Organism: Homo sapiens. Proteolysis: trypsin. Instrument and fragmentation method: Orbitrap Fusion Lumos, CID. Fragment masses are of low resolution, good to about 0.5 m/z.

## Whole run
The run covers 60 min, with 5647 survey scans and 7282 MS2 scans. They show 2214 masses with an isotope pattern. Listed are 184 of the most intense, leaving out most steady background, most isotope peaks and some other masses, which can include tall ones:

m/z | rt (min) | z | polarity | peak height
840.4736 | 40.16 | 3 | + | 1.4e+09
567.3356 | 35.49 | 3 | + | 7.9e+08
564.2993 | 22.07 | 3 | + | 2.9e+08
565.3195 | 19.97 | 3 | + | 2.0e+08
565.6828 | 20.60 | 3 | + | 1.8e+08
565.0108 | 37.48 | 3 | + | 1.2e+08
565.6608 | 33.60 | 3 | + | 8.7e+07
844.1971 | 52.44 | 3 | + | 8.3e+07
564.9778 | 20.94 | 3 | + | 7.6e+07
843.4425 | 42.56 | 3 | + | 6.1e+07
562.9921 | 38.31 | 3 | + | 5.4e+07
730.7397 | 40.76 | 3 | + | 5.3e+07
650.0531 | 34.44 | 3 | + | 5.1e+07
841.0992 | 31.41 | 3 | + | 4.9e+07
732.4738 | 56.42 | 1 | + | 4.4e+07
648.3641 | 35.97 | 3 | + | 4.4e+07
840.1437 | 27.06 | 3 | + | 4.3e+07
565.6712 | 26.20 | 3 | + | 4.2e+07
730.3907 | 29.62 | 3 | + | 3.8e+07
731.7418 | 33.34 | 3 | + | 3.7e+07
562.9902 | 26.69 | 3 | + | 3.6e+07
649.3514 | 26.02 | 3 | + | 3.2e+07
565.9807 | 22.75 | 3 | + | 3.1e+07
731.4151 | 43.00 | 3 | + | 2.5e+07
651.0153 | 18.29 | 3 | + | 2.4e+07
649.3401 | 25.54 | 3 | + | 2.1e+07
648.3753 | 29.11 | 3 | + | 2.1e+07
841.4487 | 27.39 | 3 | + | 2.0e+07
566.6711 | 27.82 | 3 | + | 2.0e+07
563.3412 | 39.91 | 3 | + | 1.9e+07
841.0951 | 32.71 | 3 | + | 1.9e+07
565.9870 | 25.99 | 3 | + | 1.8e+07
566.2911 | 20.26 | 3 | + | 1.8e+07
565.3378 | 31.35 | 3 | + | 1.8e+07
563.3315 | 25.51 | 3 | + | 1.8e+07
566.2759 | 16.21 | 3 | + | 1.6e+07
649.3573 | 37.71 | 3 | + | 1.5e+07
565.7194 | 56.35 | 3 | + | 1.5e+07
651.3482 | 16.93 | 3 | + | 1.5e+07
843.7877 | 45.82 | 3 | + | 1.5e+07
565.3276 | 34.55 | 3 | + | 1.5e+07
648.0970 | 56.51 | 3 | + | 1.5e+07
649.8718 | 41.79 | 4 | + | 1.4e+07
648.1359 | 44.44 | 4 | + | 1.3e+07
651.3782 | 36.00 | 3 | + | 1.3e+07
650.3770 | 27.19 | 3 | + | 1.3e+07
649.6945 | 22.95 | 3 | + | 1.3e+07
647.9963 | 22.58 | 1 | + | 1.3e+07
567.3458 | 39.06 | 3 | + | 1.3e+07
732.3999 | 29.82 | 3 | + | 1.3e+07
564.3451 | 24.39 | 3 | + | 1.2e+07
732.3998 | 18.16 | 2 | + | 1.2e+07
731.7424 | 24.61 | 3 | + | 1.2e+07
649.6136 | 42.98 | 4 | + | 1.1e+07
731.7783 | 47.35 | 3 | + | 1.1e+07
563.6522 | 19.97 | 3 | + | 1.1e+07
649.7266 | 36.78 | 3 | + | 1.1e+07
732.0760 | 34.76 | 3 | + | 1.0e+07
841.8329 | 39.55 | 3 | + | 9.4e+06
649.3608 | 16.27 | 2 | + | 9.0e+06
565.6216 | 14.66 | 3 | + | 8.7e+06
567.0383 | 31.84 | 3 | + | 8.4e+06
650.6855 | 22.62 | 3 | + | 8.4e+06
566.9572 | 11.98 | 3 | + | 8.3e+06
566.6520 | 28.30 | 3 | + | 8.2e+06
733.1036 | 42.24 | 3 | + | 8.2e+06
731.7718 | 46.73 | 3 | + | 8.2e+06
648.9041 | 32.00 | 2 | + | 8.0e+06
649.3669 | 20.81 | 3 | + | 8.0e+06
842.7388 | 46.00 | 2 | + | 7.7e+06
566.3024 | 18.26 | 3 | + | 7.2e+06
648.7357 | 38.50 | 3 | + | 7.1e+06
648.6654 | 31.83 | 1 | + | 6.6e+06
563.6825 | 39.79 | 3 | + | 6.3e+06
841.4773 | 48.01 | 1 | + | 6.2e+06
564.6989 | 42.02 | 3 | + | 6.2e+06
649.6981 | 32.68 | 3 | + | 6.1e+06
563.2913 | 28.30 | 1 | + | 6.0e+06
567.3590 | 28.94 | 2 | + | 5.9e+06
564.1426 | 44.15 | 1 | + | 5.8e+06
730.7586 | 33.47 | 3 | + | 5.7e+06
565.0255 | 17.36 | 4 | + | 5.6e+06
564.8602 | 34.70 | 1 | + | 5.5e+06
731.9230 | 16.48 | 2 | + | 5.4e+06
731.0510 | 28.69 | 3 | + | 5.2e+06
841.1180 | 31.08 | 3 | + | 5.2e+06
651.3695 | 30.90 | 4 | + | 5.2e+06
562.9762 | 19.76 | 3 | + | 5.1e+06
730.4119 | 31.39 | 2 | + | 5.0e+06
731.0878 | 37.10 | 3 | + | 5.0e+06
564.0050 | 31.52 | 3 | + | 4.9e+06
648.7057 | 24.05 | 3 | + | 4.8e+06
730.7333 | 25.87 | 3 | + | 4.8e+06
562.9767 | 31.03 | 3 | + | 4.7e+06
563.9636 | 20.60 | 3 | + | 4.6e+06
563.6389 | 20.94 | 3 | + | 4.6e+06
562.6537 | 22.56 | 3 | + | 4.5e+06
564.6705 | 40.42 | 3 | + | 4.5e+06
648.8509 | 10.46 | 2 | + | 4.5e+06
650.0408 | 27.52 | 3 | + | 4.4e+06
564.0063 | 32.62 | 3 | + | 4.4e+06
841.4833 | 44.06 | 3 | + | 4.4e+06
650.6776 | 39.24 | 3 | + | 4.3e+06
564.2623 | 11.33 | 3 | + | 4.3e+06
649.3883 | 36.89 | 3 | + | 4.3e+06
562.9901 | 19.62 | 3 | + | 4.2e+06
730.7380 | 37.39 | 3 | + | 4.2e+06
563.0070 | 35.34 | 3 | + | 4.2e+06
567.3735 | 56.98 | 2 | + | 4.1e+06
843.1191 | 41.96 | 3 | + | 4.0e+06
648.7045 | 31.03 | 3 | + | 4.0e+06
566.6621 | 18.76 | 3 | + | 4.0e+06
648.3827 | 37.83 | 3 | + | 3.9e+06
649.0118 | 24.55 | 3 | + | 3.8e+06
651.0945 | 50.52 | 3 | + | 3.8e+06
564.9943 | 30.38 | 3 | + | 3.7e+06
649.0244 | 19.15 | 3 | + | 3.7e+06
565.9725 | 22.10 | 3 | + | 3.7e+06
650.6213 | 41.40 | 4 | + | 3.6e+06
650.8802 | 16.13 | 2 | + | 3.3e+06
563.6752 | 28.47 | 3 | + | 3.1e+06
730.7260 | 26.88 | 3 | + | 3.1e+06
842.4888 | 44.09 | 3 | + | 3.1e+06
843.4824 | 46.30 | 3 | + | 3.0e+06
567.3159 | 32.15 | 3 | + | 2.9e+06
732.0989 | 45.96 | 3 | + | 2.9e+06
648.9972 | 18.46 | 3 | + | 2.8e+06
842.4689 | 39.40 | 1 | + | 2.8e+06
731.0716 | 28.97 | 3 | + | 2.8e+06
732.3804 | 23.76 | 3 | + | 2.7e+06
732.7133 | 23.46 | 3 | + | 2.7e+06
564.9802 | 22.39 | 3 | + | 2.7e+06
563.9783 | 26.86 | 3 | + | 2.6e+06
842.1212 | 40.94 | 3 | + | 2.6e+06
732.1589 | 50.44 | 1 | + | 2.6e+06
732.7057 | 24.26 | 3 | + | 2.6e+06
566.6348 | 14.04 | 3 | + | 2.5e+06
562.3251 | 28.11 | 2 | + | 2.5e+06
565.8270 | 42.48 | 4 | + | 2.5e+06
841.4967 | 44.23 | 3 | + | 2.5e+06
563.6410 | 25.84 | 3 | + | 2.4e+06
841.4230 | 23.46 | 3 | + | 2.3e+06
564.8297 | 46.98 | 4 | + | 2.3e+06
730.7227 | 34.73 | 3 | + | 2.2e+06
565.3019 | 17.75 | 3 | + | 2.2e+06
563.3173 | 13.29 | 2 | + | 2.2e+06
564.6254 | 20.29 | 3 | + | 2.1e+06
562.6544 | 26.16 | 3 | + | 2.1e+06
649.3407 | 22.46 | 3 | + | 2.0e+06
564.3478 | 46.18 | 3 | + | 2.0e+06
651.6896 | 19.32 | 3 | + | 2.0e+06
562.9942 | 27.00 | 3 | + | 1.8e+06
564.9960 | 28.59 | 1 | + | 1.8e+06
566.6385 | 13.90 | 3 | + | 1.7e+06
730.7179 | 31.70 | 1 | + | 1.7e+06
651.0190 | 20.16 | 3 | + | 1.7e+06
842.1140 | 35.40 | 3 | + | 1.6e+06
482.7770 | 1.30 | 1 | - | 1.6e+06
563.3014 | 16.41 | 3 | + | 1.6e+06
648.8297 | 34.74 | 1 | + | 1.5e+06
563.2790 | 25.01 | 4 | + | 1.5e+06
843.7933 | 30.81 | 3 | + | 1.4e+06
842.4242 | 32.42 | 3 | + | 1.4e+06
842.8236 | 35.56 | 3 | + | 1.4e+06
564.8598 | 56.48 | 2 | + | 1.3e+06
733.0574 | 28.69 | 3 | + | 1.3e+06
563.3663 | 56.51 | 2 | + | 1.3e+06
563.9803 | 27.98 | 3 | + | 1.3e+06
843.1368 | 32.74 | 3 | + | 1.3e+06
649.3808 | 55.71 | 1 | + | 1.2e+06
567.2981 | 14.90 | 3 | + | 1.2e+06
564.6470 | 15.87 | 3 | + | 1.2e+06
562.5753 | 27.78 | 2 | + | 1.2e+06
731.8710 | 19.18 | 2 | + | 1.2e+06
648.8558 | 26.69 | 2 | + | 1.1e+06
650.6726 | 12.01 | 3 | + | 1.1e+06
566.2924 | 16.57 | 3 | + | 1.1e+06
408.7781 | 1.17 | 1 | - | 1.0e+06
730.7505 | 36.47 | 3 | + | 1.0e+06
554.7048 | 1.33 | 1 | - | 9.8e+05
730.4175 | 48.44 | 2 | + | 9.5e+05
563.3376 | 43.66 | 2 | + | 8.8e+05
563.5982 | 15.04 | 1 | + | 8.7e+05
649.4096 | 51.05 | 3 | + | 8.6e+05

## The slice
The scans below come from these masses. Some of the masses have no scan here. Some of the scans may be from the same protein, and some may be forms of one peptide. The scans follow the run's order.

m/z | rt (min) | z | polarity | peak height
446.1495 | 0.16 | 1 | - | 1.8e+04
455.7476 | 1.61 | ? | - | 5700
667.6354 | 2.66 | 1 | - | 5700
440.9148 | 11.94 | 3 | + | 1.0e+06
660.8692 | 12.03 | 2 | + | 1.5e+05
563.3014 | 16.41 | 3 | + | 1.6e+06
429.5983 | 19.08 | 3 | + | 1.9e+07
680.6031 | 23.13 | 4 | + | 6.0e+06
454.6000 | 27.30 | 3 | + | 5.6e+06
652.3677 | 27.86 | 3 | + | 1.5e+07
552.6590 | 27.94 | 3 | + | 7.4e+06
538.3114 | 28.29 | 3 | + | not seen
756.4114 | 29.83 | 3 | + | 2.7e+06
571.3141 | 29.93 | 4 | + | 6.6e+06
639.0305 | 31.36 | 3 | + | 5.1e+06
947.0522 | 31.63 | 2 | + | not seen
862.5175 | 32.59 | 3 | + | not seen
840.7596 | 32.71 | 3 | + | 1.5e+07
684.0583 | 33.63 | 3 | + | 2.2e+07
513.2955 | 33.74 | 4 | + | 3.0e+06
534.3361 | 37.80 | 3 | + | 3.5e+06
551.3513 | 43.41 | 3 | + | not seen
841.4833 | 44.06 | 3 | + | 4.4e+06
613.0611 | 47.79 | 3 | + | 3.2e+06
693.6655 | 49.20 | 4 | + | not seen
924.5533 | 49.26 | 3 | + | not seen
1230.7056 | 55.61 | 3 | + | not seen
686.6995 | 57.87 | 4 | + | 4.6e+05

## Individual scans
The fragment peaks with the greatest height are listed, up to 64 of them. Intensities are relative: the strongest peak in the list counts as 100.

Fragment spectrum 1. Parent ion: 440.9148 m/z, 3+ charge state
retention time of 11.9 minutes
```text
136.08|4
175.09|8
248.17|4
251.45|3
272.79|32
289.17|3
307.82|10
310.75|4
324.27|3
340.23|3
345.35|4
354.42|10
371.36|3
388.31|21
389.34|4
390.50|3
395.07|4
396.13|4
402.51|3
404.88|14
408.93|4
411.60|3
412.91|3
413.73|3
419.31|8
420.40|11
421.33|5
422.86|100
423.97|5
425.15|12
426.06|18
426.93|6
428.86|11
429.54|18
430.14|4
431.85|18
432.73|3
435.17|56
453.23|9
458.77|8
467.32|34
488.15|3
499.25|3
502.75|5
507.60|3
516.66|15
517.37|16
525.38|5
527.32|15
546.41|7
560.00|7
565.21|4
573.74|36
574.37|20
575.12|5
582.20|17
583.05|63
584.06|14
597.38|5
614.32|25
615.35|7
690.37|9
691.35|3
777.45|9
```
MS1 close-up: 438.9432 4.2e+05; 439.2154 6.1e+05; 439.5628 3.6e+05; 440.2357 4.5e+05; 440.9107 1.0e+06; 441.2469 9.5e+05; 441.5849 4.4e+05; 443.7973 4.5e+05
Annotation:
ion	m/z
imm(Y)	136.08
y1	175.09
b3²⁺	272.79
y2	289.17
y5²⁺	307.82
b4²⁺	354.42
y3 or b2	388.31
parent-H2O³⁺	435.17
y7²⁺ or b6²⁺	467.32
b7²⁺	516.66
y4	517.37
b3-NH3	527.32
b8²⁺	573.74
y5	614.32
y5+i	615.35
y6	777.45
Candidate: [TMT6plex]-GTRYPEVNR, almost certain, 99%

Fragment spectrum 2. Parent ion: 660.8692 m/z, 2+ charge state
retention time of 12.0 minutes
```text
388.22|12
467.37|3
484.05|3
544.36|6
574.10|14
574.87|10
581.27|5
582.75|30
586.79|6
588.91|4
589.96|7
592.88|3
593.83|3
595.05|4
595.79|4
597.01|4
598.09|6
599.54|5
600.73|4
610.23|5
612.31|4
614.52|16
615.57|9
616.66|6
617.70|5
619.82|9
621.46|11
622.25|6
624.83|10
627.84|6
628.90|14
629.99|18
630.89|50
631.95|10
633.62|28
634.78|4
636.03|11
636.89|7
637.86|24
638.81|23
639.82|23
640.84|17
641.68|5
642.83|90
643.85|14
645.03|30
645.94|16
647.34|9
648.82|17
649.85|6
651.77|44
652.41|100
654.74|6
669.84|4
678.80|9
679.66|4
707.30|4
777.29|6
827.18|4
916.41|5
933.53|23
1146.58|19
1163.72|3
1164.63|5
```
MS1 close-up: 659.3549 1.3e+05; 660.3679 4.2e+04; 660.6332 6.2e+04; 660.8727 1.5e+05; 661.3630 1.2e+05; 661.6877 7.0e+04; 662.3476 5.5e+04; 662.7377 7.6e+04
Annotation:
ion	m/z
y3 or b2	388.22
b3	544.36
parent-H2O²⁺	651.77
b4	707.30
y7 or b6	933.53
b8	1146.58
Candidate: [TMT6plex]-GTRYPEVNR, highly likely, 90%

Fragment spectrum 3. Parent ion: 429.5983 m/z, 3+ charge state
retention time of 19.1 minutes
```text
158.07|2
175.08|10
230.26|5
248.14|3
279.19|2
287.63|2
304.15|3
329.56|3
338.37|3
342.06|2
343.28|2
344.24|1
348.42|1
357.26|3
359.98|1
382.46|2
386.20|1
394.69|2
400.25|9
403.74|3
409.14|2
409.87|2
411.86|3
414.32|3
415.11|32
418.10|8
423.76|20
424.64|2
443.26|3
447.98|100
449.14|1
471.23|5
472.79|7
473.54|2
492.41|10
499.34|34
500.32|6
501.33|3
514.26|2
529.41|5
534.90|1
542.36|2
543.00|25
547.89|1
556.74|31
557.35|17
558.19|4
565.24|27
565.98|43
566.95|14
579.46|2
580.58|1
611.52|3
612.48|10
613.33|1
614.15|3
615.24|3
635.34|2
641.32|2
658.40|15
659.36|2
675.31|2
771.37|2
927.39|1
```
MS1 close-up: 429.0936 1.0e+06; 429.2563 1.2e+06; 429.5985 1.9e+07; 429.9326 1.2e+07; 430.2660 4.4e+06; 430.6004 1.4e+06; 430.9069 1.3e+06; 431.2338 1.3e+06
Annotation:
ion	m/z
y1	175.08
y2	304.15
y5²⁺	338.37
b1	343.28
b5²⁺	357.26
b2	400.25
b6²⁺	414.32
parent-H2O³⁺	423.76
y3-NH3	443.26
a3	471.23
y8²⁺	472.79
b7²⁺	492.41
b3	499.34
b3+i	500.32
b8²⁺	556.74
b4	612.48
b4+i	613.33
y5-NH3	658.40
y5-NH3+i	659.36
Candidate: [TMT6plex]-IGVITNRER, almost certain, 99%

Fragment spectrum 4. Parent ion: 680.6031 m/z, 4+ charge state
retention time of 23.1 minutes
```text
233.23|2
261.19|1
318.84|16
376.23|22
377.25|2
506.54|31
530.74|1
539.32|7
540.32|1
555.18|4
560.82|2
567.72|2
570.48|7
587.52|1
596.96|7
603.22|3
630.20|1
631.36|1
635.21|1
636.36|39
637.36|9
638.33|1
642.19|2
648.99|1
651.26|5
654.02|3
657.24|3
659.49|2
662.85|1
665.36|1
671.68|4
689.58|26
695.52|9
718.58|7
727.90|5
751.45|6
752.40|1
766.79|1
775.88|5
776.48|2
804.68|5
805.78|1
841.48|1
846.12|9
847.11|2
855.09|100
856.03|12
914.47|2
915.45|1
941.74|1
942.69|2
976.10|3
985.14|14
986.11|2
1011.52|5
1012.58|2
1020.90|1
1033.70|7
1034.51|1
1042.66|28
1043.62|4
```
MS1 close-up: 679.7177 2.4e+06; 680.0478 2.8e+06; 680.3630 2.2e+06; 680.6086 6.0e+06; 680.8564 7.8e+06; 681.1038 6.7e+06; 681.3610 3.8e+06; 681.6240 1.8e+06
Annotation:
ion	m/z
y3²⁺	318.84
y1	376.23
y1+i	377.25
y6²⁺	506.54
y2	539.32
y2+i	540.32
b7²⁺	603.22
y3	636.36
y3+i	637.36
b8²⁺	654.02
b9²⁺	718.58
y4	751.45
y4+i	752.40
b10²⁺	775.88
b11²⁺	804.68
b12-H2O²⁺	846.12
b12²⁺	855.09
b14-H2O²⁺	976.10
b14²⁺	985.14
y6	1011.52
y6+i	1012.58
b15²⁺	1042.66
Candidate: [TMT6plex]-EAEAM[Oxidation]K[TMT6plex]ATEDGTPYDPYK[TMT6plex], almost certain, 99%

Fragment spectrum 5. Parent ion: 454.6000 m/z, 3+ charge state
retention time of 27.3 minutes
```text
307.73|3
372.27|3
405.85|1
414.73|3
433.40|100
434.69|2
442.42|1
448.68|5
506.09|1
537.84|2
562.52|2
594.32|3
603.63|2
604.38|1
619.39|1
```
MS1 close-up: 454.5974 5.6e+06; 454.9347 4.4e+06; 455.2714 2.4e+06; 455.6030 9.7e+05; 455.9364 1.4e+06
Annotation:
ion	m/z
b3²⁺	307.73
b4²⁺	372.27
parent-H2O³⁺	448.68
b7²⁺	537.84
b8²⁺	594.32
Candidate: [TMT6plex]-LRDEIM[Oxidation]ALR, highly likely, 90%

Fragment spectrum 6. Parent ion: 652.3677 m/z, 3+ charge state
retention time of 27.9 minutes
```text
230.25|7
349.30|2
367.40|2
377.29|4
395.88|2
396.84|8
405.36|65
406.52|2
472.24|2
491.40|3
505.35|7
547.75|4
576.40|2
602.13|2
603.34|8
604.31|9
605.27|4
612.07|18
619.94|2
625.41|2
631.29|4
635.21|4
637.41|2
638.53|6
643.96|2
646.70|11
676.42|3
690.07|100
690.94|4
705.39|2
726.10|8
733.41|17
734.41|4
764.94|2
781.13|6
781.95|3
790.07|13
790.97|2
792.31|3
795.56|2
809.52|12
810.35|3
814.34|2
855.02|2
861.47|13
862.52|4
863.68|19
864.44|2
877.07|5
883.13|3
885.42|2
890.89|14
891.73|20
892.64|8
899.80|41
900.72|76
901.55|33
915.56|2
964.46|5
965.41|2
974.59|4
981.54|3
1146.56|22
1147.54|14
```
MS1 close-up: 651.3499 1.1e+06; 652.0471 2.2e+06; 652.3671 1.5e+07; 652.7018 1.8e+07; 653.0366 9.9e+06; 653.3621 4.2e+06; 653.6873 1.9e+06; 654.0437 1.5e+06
Annotation:
ion	m/z
a1	349.30
b1	377.29
y4²⁺	405.36
y6²⁺	491.40
b2	505.35
y7²⁺	547.75
a3	576.40
b3	604.31
b3+i	605.27
y8²⁺	612.07
parent-H2O³⁺	646.70
y9²⁺	676.42
a4	705.39
y10²⁺	726.10
b4	733.41
b4+i	734.41
y11²⁺	790.07
y4	809.52
y4+i	810.35
b5	861.47
b5+i	862.52
b11²⁺	890.89
b6	974.59
y6	981.54
b8	1146.56
b8+i	1147.54
Candidate: [TMT6plex]-FQVEQIGDNK[TMT6plex]YR, almost certain, 99%

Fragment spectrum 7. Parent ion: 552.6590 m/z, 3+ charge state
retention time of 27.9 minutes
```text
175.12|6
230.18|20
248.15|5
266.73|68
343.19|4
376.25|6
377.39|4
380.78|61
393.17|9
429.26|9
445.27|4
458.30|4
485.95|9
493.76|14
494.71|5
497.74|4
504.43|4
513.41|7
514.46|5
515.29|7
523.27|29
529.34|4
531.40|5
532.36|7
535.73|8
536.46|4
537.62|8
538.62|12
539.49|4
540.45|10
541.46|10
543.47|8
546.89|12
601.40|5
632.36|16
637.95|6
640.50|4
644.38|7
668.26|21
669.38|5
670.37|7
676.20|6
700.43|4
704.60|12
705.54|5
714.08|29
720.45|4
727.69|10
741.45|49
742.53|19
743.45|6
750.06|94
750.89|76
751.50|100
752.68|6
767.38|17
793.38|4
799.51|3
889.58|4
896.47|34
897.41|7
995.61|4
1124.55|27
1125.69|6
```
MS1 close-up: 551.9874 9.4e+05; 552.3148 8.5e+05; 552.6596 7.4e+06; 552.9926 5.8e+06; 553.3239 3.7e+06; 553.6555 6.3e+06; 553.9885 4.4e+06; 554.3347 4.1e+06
Annotation:
ion	m/z
y1	175.12
y2²⁺	266.73
y4²⁺	380.78
b1	393.17
y5²⁺	445.27
y6-H2O²⁺	485.95
y2-NH3	515.29
b2-NH3	523.27
y2	532.36
parent-H2O³⁺	546.89
y8²⁺	632.36
y3-NH3	644.38
b3	668.26
b3+i	669.38
b8²⁺	741.45
b4	767.38
y5	889.58
b5	896.47
b5+i	897.41
b6	995.61
b7	1124.55
b7+i	1125.69
Candidate: [TMT6plex]-YFQVEVEK[TMT6plex]R, almost certain, 99%

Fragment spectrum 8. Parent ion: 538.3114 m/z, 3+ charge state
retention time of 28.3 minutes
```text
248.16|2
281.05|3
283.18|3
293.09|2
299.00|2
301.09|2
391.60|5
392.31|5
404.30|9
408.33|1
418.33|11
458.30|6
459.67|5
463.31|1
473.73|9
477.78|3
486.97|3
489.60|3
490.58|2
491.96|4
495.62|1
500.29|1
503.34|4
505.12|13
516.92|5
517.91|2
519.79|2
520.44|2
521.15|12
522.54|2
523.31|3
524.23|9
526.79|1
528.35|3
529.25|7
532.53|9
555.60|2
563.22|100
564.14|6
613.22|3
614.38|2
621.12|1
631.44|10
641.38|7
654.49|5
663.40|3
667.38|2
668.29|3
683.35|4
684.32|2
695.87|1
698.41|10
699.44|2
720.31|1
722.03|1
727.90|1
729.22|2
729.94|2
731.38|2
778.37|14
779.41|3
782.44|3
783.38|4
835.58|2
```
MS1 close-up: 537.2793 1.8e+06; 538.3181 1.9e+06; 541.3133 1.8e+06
Annotation:
ion	m/z
b6²⁺	418.33
y7²⁺	458.30
y4	503.34
b3	528.35
parent-H2O³⁺	532.53
y10-NH3²⁺ or y10-H2O²⁺	563.22
y5	631.44
b4	641.38
b10²⁺	663.40
b5	698.41
b5+i	699.44
y6	778.37
y6+i	779.41
Candidate: [TMT6plex]-LQGIGHFQNTIR, almost certain, 99%

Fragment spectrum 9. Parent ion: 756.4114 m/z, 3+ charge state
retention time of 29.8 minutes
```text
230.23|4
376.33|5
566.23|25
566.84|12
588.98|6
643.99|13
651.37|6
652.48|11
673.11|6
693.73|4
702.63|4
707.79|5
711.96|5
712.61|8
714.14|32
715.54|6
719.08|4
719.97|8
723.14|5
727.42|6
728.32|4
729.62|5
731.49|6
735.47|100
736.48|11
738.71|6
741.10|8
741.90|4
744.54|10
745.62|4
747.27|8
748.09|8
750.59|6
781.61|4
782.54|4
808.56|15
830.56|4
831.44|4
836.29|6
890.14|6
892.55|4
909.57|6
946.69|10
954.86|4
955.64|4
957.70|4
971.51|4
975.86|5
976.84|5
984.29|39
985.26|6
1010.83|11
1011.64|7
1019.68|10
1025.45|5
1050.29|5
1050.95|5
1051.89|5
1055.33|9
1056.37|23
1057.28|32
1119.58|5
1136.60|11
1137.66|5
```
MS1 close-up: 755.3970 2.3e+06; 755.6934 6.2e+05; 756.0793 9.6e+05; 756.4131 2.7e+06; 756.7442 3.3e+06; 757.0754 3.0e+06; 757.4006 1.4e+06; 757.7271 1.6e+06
Annotation:
ion	m/z
y1	376.33
b8²⁺	566.23
y3	652.48
b5	731.49
y4	781.61
b13²⁺	808.56
b14²⁺	890.14
y6-NH3	892.55
y6	909.57
b15²⁺	946.69
y15²⁺	984.29
y8	1136.60
y8+i	1137.66
Candidate: [TMT6plex]-APGFEREDQVGAEYLK[TMT6plex], almost certain, 99%

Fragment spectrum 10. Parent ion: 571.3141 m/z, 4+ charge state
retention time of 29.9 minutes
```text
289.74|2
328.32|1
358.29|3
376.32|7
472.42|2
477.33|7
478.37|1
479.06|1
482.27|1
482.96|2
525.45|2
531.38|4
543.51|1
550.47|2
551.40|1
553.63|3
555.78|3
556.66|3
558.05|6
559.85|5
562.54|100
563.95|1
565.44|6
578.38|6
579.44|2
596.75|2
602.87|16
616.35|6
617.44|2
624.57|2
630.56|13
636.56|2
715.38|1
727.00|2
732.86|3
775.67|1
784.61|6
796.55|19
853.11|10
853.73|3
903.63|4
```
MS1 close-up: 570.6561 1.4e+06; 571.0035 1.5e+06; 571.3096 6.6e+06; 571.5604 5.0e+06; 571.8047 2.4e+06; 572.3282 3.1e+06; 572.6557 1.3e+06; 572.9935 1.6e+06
Annotation: no ion series assigned
Candidate: none found

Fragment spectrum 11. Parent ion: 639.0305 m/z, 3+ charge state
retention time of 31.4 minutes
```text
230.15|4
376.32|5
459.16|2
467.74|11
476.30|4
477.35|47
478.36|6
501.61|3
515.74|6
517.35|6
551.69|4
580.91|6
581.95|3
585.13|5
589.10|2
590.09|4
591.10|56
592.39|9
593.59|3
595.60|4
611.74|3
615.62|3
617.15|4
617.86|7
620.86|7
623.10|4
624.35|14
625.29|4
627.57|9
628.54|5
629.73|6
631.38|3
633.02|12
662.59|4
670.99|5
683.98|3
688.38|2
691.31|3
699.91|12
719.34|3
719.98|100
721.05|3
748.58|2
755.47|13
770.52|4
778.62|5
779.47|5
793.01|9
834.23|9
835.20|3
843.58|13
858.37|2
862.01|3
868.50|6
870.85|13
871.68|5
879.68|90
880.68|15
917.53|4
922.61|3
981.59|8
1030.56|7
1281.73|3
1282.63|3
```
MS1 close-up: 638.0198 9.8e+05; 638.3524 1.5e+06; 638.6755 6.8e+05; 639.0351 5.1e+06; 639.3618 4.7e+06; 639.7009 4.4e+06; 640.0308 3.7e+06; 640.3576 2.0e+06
Annotation:
ion	m/z
y1	376.32
b6²⁺	467.74
y2	477.35
y2+i	478.36
b3	517.35
b8²⁺	580.91
y3	592.39
b4	631.38
parent-H2O³⁺	633.02
b9²⁺	662.59
y9²⁺	699.91
b10²⁺	719.98
y4	755.47
b11²⁺	770.52
y11²⁺	793.01
y5	868.50
b6-NH3	917.53
y6	981.59
b7-NH3	1030.56
Candidate: [TMT6plex]-TGENFRLIYDTK[TMT6plex], almost certain, 99%

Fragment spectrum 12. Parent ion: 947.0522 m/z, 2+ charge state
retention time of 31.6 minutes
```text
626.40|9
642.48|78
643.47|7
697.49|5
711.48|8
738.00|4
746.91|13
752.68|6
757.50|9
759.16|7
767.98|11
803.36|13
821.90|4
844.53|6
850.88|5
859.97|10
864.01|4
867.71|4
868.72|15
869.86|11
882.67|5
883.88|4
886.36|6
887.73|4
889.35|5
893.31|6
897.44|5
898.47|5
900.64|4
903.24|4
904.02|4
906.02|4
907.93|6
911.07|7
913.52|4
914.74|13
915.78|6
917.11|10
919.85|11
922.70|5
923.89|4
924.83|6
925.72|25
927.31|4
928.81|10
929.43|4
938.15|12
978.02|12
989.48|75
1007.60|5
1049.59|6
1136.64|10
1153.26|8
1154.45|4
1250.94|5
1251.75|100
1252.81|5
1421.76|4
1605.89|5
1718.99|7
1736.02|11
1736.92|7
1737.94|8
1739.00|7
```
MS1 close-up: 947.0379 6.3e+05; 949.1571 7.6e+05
Annotation:
ion	m/z
b6²⁺	626.40
y6	642.48
y6+i	643.47
b9²⁺	746.91
y7	757.50
y11²⁺	767.98
b3	844.53
b11²⁺	859.97
parent-H2O²⁺	938.15
b4-H2O	989.48
b4	1007.60
y9	1049.59
b5	1136.64
b6	1251.75
b6+i	1252.81
b8	1421.76
b10	1605.89
b11	1718.99
Candidate: [TMT6plex]-EQK[TMT6plex]YEDGIALLR, almost certain, 99%

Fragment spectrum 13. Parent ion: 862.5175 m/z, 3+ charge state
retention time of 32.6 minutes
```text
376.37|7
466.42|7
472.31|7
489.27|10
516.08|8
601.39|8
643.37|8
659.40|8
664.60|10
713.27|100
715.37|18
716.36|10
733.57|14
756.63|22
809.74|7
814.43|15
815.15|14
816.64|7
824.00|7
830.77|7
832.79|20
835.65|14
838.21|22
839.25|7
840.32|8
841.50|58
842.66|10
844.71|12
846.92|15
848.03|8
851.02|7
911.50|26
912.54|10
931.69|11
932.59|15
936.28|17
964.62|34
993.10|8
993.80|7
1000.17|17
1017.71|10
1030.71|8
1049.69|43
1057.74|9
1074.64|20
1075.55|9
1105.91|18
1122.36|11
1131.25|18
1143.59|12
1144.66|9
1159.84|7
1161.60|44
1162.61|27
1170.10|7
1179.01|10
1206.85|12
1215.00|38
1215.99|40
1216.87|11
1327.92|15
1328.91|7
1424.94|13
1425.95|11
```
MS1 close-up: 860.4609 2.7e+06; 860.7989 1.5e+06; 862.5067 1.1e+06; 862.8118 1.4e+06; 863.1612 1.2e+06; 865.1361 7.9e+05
Annotation:
ion	m/z
y1	376.37
y4²⁺	466.42
b2	472.31
y5²⁺	516.08
b3	601.39
y8²⁺	664.60
y9²⁺	713.27
b5	715.37
b5+i	716.36
y2	733.57
y10²⁺	756.63
y11²⁺	838.21
b7	911.50
b7+i	912.54
y4	931.69
y13²⁺	936.28
y14²⁺	964.62
y15²⁺	993.10
y5	1030.71
y16²⁺	1057.74
b8	1074.64
b8+i	1075.55
b17²⁺	1105.91
y17²⁺	1122.36
b9-H2O	1143.59
b9-H2O+i	1144.66
y6	1159.84
b9	1161.60
b9+i	1162.61
y8	1327.92
y8+i	1328.91
y9	1424.94
y9+i	1425.95
Candidate: [TMT6plex]-LEEGGPVYSPPAEVVVK[TMT6plex]K[TMT6plex], almost certain, 99%

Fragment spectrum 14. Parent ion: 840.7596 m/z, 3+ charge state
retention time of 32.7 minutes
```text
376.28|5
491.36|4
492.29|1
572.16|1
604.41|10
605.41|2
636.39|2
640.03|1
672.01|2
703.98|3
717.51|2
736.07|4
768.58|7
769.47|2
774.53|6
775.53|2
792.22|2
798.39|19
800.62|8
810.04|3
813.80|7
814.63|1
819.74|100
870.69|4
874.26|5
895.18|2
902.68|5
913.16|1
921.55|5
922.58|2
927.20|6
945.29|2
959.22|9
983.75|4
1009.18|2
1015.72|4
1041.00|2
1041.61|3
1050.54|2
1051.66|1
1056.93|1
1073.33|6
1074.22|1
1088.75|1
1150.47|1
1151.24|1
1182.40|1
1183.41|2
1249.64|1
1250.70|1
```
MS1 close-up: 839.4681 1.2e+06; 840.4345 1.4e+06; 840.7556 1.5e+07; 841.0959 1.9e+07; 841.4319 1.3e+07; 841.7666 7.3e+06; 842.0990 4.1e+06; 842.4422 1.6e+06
Annotation:
ion	m/z
y1	376.28
y2	491.36
y2+i	492.29
y3	604.41
y3+i	605.41
b9²⁺	672.01
b10²⁺	736.07
y5	774.53
y5+i	775.53
b11²⁺	800.62
b13²⁺	902.68
y6	921.55
y6+i	922.58
b14²⁺	959.22
b15²⁺	1015.72
y7	1050.54
y7+i	1051.66
Candidate: [TMT6plex]-DRYM[Oxidation]SPM[Oxidation]EAQEFGILDK[TMT6plex], almost certain, 99%

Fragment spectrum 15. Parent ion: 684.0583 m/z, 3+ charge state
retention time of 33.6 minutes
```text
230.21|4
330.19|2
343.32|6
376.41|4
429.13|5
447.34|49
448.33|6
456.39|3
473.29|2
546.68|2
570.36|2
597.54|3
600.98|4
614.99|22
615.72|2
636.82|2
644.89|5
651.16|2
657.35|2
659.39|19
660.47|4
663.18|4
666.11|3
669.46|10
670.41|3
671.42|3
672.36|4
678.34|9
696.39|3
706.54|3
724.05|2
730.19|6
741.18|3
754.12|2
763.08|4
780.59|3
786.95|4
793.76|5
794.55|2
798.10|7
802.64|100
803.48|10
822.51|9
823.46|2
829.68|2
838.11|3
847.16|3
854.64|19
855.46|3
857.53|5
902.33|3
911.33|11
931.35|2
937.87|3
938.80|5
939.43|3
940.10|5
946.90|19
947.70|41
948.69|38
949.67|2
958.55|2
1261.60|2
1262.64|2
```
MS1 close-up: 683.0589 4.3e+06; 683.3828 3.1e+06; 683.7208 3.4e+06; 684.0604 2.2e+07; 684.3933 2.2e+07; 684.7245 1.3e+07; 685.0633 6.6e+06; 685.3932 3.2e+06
Annotation:
ion	m/z
y4²⁺	330.19
b1	343.32
y1	376.41
y2	447.34
y2+i	448.33
b2	456.39
b3	570.36
y8²⁺	597.54
b8²⁺	614.99
y4	659.39
y4+i	660.47
b4	671.42
parent-H2O³⁺	678.34
b9²⁺	696.39
y11²⁺	798.10
b11²⁺	802.64
y5	822.51
y5+i	823.46
b12²⁺	838.11
y12²⁺	854.64
b5	857.53
b6	958.55
Candidate: [TMT6plex]-LLNTWTNRYPDAK[TMT6plex], almost certain, 99%

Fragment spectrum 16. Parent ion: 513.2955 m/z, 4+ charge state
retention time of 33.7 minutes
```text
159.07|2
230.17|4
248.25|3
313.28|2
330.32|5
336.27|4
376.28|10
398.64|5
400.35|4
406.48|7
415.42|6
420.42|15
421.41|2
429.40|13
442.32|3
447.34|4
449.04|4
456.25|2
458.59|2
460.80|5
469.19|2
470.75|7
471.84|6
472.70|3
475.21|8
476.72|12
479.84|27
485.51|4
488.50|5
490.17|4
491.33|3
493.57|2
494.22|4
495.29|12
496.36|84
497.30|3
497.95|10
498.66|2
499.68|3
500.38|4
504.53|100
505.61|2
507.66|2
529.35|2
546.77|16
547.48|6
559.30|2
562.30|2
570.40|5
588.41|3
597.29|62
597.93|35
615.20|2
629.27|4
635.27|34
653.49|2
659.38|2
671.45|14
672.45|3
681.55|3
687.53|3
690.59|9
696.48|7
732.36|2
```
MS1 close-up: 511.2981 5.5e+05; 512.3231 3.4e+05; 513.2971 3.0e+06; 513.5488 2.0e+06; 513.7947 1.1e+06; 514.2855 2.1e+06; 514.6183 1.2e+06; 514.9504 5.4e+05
Same neutral mass as scan 15, in a different charge state and at about the same time. Shared peaks include that scan's b2, b3, b4, y1, y2, y4 and y8²⁺.
Annotation:
ion	m/z
imm(W)	159.07
y1	376.28
y2-H2O or b5²⁺	429.40
y2	447.34
b2	456.25
b6²⁺	479.84
y7²⁺	546.77
y3	562.30
b3	570.40
y8²⁺	597.29
y4	659.38
b4	671.45
b4+i	672.45
y9²⁺	690.59
Candidate: [TMT6plex]-LLNTWTNRYPDAK[TMT6plex], almost certain, 99%

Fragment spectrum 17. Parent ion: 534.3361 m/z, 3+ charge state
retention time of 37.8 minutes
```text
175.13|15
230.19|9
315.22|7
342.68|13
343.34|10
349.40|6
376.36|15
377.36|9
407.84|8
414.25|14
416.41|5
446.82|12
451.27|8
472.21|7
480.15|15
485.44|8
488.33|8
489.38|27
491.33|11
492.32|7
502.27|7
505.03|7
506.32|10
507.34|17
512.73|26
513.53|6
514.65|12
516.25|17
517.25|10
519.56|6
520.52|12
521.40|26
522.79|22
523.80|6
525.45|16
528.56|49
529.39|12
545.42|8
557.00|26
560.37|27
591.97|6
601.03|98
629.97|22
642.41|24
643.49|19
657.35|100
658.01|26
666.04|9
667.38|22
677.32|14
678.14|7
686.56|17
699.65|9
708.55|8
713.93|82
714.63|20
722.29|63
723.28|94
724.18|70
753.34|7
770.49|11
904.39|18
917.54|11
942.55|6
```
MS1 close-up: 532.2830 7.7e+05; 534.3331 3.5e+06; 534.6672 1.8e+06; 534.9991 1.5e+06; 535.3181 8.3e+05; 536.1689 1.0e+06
Annotation:
ion	m/z
y1	175.13
a1	315.22
b4²⁺	342.68
b1	343.34
b2	414.25
b5²⁺	416.41
b6²⁺	480.15
b8-H2O²⁺	591.97
b8²⁺	601.03
y10²⁺	629.97
y5	642.41
b9²⁺	657.35
b4-NH3	667.38
b10²⁺	713.93
y6	770.49
y7	917.54
b6-NH3	942.55
Candidate: [TMT6plex]-LANRFQLQLLR, almost certain, 99%

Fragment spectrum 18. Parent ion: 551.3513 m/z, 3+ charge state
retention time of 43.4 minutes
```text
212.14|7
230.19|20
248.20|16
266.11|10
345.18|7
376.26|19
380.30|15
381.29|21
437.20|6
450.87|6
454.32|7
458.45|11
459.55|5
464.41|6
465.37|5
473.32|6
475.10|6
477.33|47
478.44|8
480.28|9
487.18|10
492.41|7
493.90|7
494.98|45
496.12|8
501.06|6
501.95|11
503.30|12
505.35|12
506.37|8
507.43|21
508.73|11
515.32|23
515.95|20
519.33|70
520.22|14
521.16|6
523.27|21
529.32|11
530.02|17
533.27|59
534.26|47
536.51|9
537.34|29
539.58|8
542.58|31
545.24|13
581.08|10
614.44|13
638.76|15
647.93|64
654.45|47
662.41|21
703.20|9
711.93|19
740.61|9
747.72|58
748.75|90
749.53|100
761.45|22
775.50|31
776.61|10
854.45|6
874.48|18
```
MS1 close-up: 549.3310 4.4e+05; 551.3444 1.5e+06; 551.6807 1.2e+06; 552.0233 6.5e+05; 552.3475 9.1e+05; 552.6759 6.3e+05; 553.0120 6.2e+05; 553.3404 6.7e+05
Annotation:
ion	m/z
b1	345.18
y1	376.26
a2	464.41
b2	492.41
y2-NH3	515.32
y8²⁺	581.08
y3-NH3	614.44
b9²⁺	638.76
y9²⁺	654.45
b4	662.41
y4-NH3	761.45
b5	775.50
b5+i	776.61
b6	874.48
Candidate: [TMT6plex]-DFGLLVFVRK[TMT6plex], highly likely, 95%

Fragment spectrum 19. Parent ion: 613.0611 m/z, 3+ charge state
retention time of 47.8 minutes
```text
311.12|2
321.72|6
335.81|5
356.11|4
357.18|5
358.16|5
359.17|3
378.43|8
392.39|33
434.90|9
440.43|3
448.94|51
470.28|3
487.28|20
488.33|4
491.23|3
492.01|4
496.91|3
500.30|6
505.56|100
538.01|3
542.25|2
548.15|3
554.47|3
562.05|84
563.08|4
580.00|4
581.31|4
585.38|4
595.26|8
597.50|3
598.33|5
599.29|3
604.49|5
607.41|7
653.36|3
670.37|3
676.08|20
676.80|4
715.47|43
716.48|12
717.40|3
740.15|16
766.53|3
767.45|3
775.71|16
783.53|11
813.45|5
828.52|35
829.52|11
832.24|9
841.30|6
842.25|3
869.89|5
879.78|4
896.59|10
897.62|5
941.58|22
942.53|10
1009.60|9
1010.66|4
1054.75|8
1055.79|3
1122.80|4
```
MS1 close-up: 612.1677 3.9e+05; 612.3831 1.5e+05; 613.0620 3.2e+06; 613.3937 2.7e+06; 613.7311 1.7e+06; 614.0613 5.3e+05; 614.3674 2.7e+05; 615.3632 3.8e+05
Annotation:
ion	m/z
b5²⁺	392.39
b6²⁺	448.94
y4-NH3	470.28
y4	487.28
y4+i	488.33
b7²⁺	505.56
b8²⁺	562.05
y5-H2O	598.33
b4-NH3	653.36
b4	670.37
b10²⁺	676.08
y6	715.47
y6+i	716.48
b11²⁺	740.15
b12²⁺	775.71
b5	783.53
y7	828.52
y7+i	829.52
b13²⁺	832.24
b6	896.59
b6+i	897.62
y8	941.58
y8+i	942.53
b7	1009.60
b7+i	1010.66
y9	1054.75
y9+i	1055.79
b8	1122.80
Candidate: [TMT6plex]-RGQVLILLVEQALR, almost certain, 99%

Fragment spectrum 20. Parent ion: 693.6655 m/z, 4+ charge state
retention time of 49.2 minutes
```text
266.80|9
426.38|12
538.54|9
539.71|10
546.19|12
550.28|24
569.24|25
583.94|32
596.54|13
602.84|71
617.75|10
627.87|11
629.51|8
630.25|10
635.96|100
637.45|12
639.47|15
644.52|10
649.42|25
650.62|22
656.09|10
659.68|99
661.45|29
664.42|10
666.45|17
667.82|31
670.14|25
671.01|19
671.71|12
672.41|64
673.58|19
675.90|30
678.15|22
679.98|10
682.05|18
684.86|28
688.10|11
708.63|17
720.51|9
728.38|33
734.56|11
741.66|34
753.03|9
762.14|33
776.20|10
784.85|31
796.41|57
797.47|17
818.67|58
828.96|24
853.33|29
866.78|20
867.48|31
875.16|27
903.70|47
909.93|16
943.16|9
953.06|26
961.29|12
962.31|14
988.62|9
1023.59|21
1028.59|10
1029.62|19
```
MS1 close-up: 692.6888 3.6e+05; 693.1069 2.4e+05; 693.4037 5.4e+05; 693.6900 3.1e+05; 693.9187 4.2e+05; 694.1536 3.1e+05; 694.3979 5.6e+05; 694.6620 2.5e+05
Annotation:
ion	m/z
y4	550.28
y5	649.42
b8²⁺	675.90
b10²⁺	762.14
y6	796.41
y6+i	797.47
b11²⁺	818.67
y7	867.48
b12²⁺	875.16
b13²⁺	903.70
b14²⁺	953.06
b15²⁺	988.62
y9	1023.59
Candidate: [TMT6plex]-K[TMT6plex]PNLILNVDGLIGVAFVDM[Oxidation]LR, almost certain, 99%

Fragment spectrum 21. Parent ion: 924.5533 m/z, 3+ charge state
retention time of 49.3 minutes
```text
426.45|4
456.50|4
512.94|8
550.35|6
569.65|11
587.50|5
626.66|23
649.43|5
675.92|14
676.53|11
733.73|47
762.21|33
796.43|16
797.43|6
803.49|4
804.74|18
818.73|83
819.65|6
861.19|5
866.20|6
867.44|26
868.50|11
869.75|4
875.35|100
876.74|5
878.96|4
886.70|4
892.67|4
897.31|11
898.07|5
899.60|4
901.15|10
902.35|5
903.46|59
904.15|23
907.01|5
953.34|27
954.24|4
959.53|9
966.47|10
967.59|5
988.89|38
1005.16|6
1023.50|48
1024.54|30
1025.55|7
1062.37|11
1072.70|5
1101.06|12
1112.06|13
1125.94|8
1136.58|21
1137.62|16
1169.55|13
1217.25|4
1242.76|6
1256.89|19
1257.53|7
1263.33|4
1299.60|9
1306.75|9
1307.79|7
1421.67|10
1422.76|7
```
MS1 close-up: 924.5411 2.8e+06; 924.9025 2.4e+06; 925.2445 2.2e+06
The same neutral mass as scan 20, in a different charge state and at about the same time. The peaks in common include that scan's b13²⁺, b14²⁺, b15²⁺, y4, y5, y6, y7 and y9.
Annotation:
ion	m/z
b4²⁺	456.50
b5²⁺	512.94
y4	550.35
b6²⁺	569.65
b1	587.50
b7²⁺	626.66
y5	649.43
b8²⁺	675.92
b9²⁺	733.73
b10²⁺	762.21
y6	796.43
y6+i	797.43
b11²⁺	818.73
y7	867.44
y7+i	868.50
b12²⁺	875.35
b13²⁺	903.46
b14²⁺	953.34
y8	966.47
y8+i	967.59
b15²⁺	988.89
y9	1023.50
y9+i	1024.54
b16²⁺	1062.37
b17²⁺	1112.06
y10	1136.58
y10+i	1137.62
b18²⁺	1169.55
b19²⁺	1242.76
b20²⁺	1299.60
y12	1306.75
y12+i	1307.79
y13	1421.67
y13+i	1422.76
Candidate: [TMT6plex]-K[TMT6plex]PNLILNVDGLIGVAFVDM[Oxidation]LR, almost certain, 99%

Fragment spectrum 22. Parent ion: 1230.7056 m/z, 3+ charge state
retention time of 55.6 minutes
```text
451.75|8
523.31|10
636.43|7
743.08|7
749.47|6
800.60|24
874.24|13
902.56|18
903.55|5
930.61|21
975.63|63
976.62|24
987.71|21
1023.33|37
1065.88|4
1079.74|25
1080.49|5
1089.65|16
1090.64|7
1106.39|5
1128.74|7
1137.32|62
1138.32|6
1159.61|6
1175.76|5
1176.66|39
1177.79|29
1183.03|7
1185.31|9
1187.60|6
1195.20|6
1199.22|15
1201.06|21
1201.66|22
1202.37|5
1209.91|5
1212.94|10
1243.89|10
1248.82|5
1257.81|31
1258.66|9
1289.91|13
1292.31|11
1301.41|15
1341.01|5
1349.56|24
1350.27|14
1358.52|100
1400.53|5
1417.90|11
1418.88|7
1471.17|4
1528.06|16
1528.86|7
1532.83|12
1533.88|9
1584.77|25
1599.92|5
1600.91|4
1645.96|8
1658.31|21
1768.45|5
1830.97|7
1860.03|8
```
Annotation:
ion	m/z
b4²⁺	451.75
y2	523.31
y3	636.43
b10²⁺	743.08
y4	749.47
b11²⁺	800.60
b12²⁺	874.24
b4	902.56
b4+i	903.55
b13²⁺	930.61
y6	975.63
y6+i	976.62
b14²⁺	987.71
b15²⁺	1023.33
b16²⁺	1079.74
y7	1089.65
y7+i	1090.64
b17²⁺	1137.32
y8	1176.66
y8+i	1177.79
b18²⁺	1201.06
b8	1243.89
b19-H2O²⁺	1248.82
b19²⁺	1257.81
y9	1289.91
b20-H2O²⁺	1292.31
b20²⁺	1301.41
b21-H2O²⁺ or b21-NH3²⁺	1349.56
b21²⁺	1358.52
y10	1417.90
y10+i	1418.88
b23²⁺	1471.17
b24²⁺	1528.06
y11	1532.83
y11+i	1533.88
b25²⁺	1584.77
b11	1599.92
b11+i	1600.91
y12	1645.96
b26²⁺	1658.31
y14	1830.97
b13	1860.03
Candidate: [TMT6plex]-SK[TMT6plex]LDQGGVIQDFINALDQLSNPELLFK[TMT6plex], almost certain, 99%

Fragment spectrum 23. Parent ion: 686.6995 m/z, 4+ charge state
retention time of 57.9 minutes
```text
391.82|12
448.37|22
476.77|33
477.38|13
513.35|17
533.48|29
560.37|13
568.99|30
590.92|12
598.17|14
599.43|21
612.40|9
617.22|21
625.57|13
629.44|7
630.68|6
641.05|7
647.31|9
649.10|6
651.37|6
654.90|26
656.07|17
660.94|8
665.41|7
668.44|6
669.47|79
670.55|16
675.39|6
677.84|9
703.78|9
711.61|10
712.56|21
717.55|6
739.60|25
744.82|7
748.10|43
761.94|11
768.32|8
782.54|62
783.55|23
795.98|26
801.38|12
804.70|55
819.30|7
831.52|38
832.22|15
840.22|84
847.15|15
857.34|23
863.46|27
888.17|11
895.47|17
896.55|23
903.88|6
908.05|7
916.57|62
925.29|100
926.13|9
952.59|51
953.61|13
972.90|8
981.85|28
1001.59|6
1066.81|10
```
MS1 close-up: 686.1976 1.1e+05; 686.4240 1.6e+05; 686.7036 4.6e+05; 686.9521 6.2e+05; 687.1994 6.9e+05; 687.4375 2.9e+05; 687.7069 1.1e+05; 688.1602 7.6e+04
Annotation:
ion	m/z
b3	513.35
y10²⁺	599.43
b4	612.40
y17³⁺	617.22
y5	629.44
b5-H2O	651.37
b12²⁺	660.94
b5	669.47
b5+i	670.55
y20³⁺	711.61
y12²⁺	712.56
b13²⁺	717.55
y21³⁺	744.82
y13²⁺	748.10
y22³⁺	768.32
b6	782.54
b6+i	783.55
y23³⁺	801.38
y14²⁺	804.70
y15²⁺	840.22
b7	895.47
y16²⁺	896.55
y17²⁺	925.29
b8	952.59
b8+i	953.61
y18²⁺	981.85
b18²⁺	1001.59
y20²⁺	1066.81
Candidate: [TMT6plex]-LVAVGLLGIALALLGERLLALRNR, almost certain, 99%

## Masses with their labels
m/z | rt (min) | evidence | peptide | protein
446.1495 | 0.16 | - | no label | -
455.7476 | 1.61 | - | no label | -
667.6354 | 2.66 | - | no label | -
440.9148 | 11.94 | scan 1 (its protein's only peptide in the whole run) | [TMT6plex]-GTRYPEVNR | DAXX (rests on one peptide)
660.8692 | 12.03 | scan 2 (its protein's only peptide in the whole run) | [TMT6plex]-GTRYPEVNR | DAXX (rests on one peptide)
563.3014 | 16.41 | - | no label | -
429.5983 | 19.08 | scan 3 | [TMT6plex]-IGVITNRER | RPS4X
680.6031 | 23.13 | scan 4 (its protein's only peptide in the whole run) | [TMT6plex]-EAEAM[Oxidation]K[TMT6plex]ATEDGTPYDPYK[TMT6plex] | OSBP (rests on one peptide)
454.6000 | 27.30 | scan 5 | [TMT6plex]-LRDEIM[Oxidation]ALR | DST
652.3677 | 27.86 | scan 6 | [TMT6plex]-FQVEQIGDNK[TMT6plex]YR | DST
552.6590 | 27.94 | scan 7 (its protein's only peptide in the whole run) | [TMT6plex]-YFQVEVEK[TMT6plex]R | FAM111A (rests on one peptide)
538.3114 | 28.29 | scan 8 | [TMT6plex]-LQGIGHFQNTIR | DST
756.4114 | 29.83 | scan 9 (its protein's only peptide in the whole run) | [TMT6plex]-APGFEREDQVGAEYLK[TMT6plex] | UNK (rests on one peptide)
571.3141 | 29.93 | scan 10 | no label | -
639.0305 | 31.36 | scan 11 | [TMT6plex]-TGENFRLIYDTK[TMT6plex] | RPS4X
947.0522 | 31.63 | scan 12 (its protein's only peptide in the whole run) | [TMT6plex]-EQK[TMT6plex]YEDGIALLR | ANAPC7 (rests on one peptide)
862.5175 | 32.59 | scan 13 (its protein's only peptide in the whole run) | [TMT6plex]-LEEGGPVYSPPAEVVVK[TMT6plex]K[TMT6plex] | LETM1 (rests on one peptide)
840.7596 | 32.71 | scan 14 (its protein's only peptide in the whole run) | [TMT6plex]-DRYM[Oxidation]SPM[Oxidation]EAQEFGILDK[TMT6plex] | CLPP (rests on one peptide)
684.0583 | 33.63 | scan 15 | [TMT6plex]-LLNTWTNRYPDAK[TMT6plex] | PRKDC
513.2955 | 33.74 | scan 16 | [TMT6plex]-LLNTWTNRYPDAK[TMT6plex] | PRKDC
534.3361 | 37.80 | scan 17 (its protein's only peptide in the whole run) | [TMT6plex]-LANRFQLQLLR | ANKFY1 (rests on one peptide)
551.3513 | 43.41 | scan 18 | [TMT6plex]-DFGLLVFVRK[TMT6plex] | PRKDC
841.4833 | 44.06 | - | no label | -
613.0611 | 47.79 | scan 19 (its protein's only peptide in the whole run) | [TMT6plex]-RGQVLILLVEQALR | NBAS (rests on one peptide)
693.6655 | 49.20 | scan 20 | [TMT6plex]-K[TMT6plex]PNLILNVDGLIGVAFVDM[Oxidation]LR | ACLY
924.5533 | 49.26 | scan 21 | [TMT6plex]-K[TMT6plex]PNLILNVDGLIGVAFVDM[Oxidation]LR | ACLY
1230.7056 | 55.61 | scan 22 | [TMT6plex]-SK[TMT6plex]LDQGGVIQDFINALDQLSNPELLFK[TMT6plex] | PRKDC
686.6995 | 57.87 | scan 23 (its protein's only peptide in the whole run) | [TMT6plex]-LVAVGLLGIALALLGERLLALRNR | PON2 (rests on one peptide)

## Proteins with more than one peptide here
- Scans 3 and 11: 2 peptides of Small ribosomal subunit protein eS4, X isoform (RPS4X, P62701). These scans cover residues 95-106 and 192-200 of its 263 residues.
- Scans 5, 6 and 8: 3 peptides of Dystonin (DST, Q03001). These scans cover residues 469-477, 5170-5181 and 7295-7306 of its 7570 residues.
- Scans 15, 16, 18 and 22: 3 peptides of DNA-dependent protein kinase catalytic subunit (PRKDC, P78527). These scans cover residues 62-71, 3160-3172 and 3560-3586 of its 4128 residues.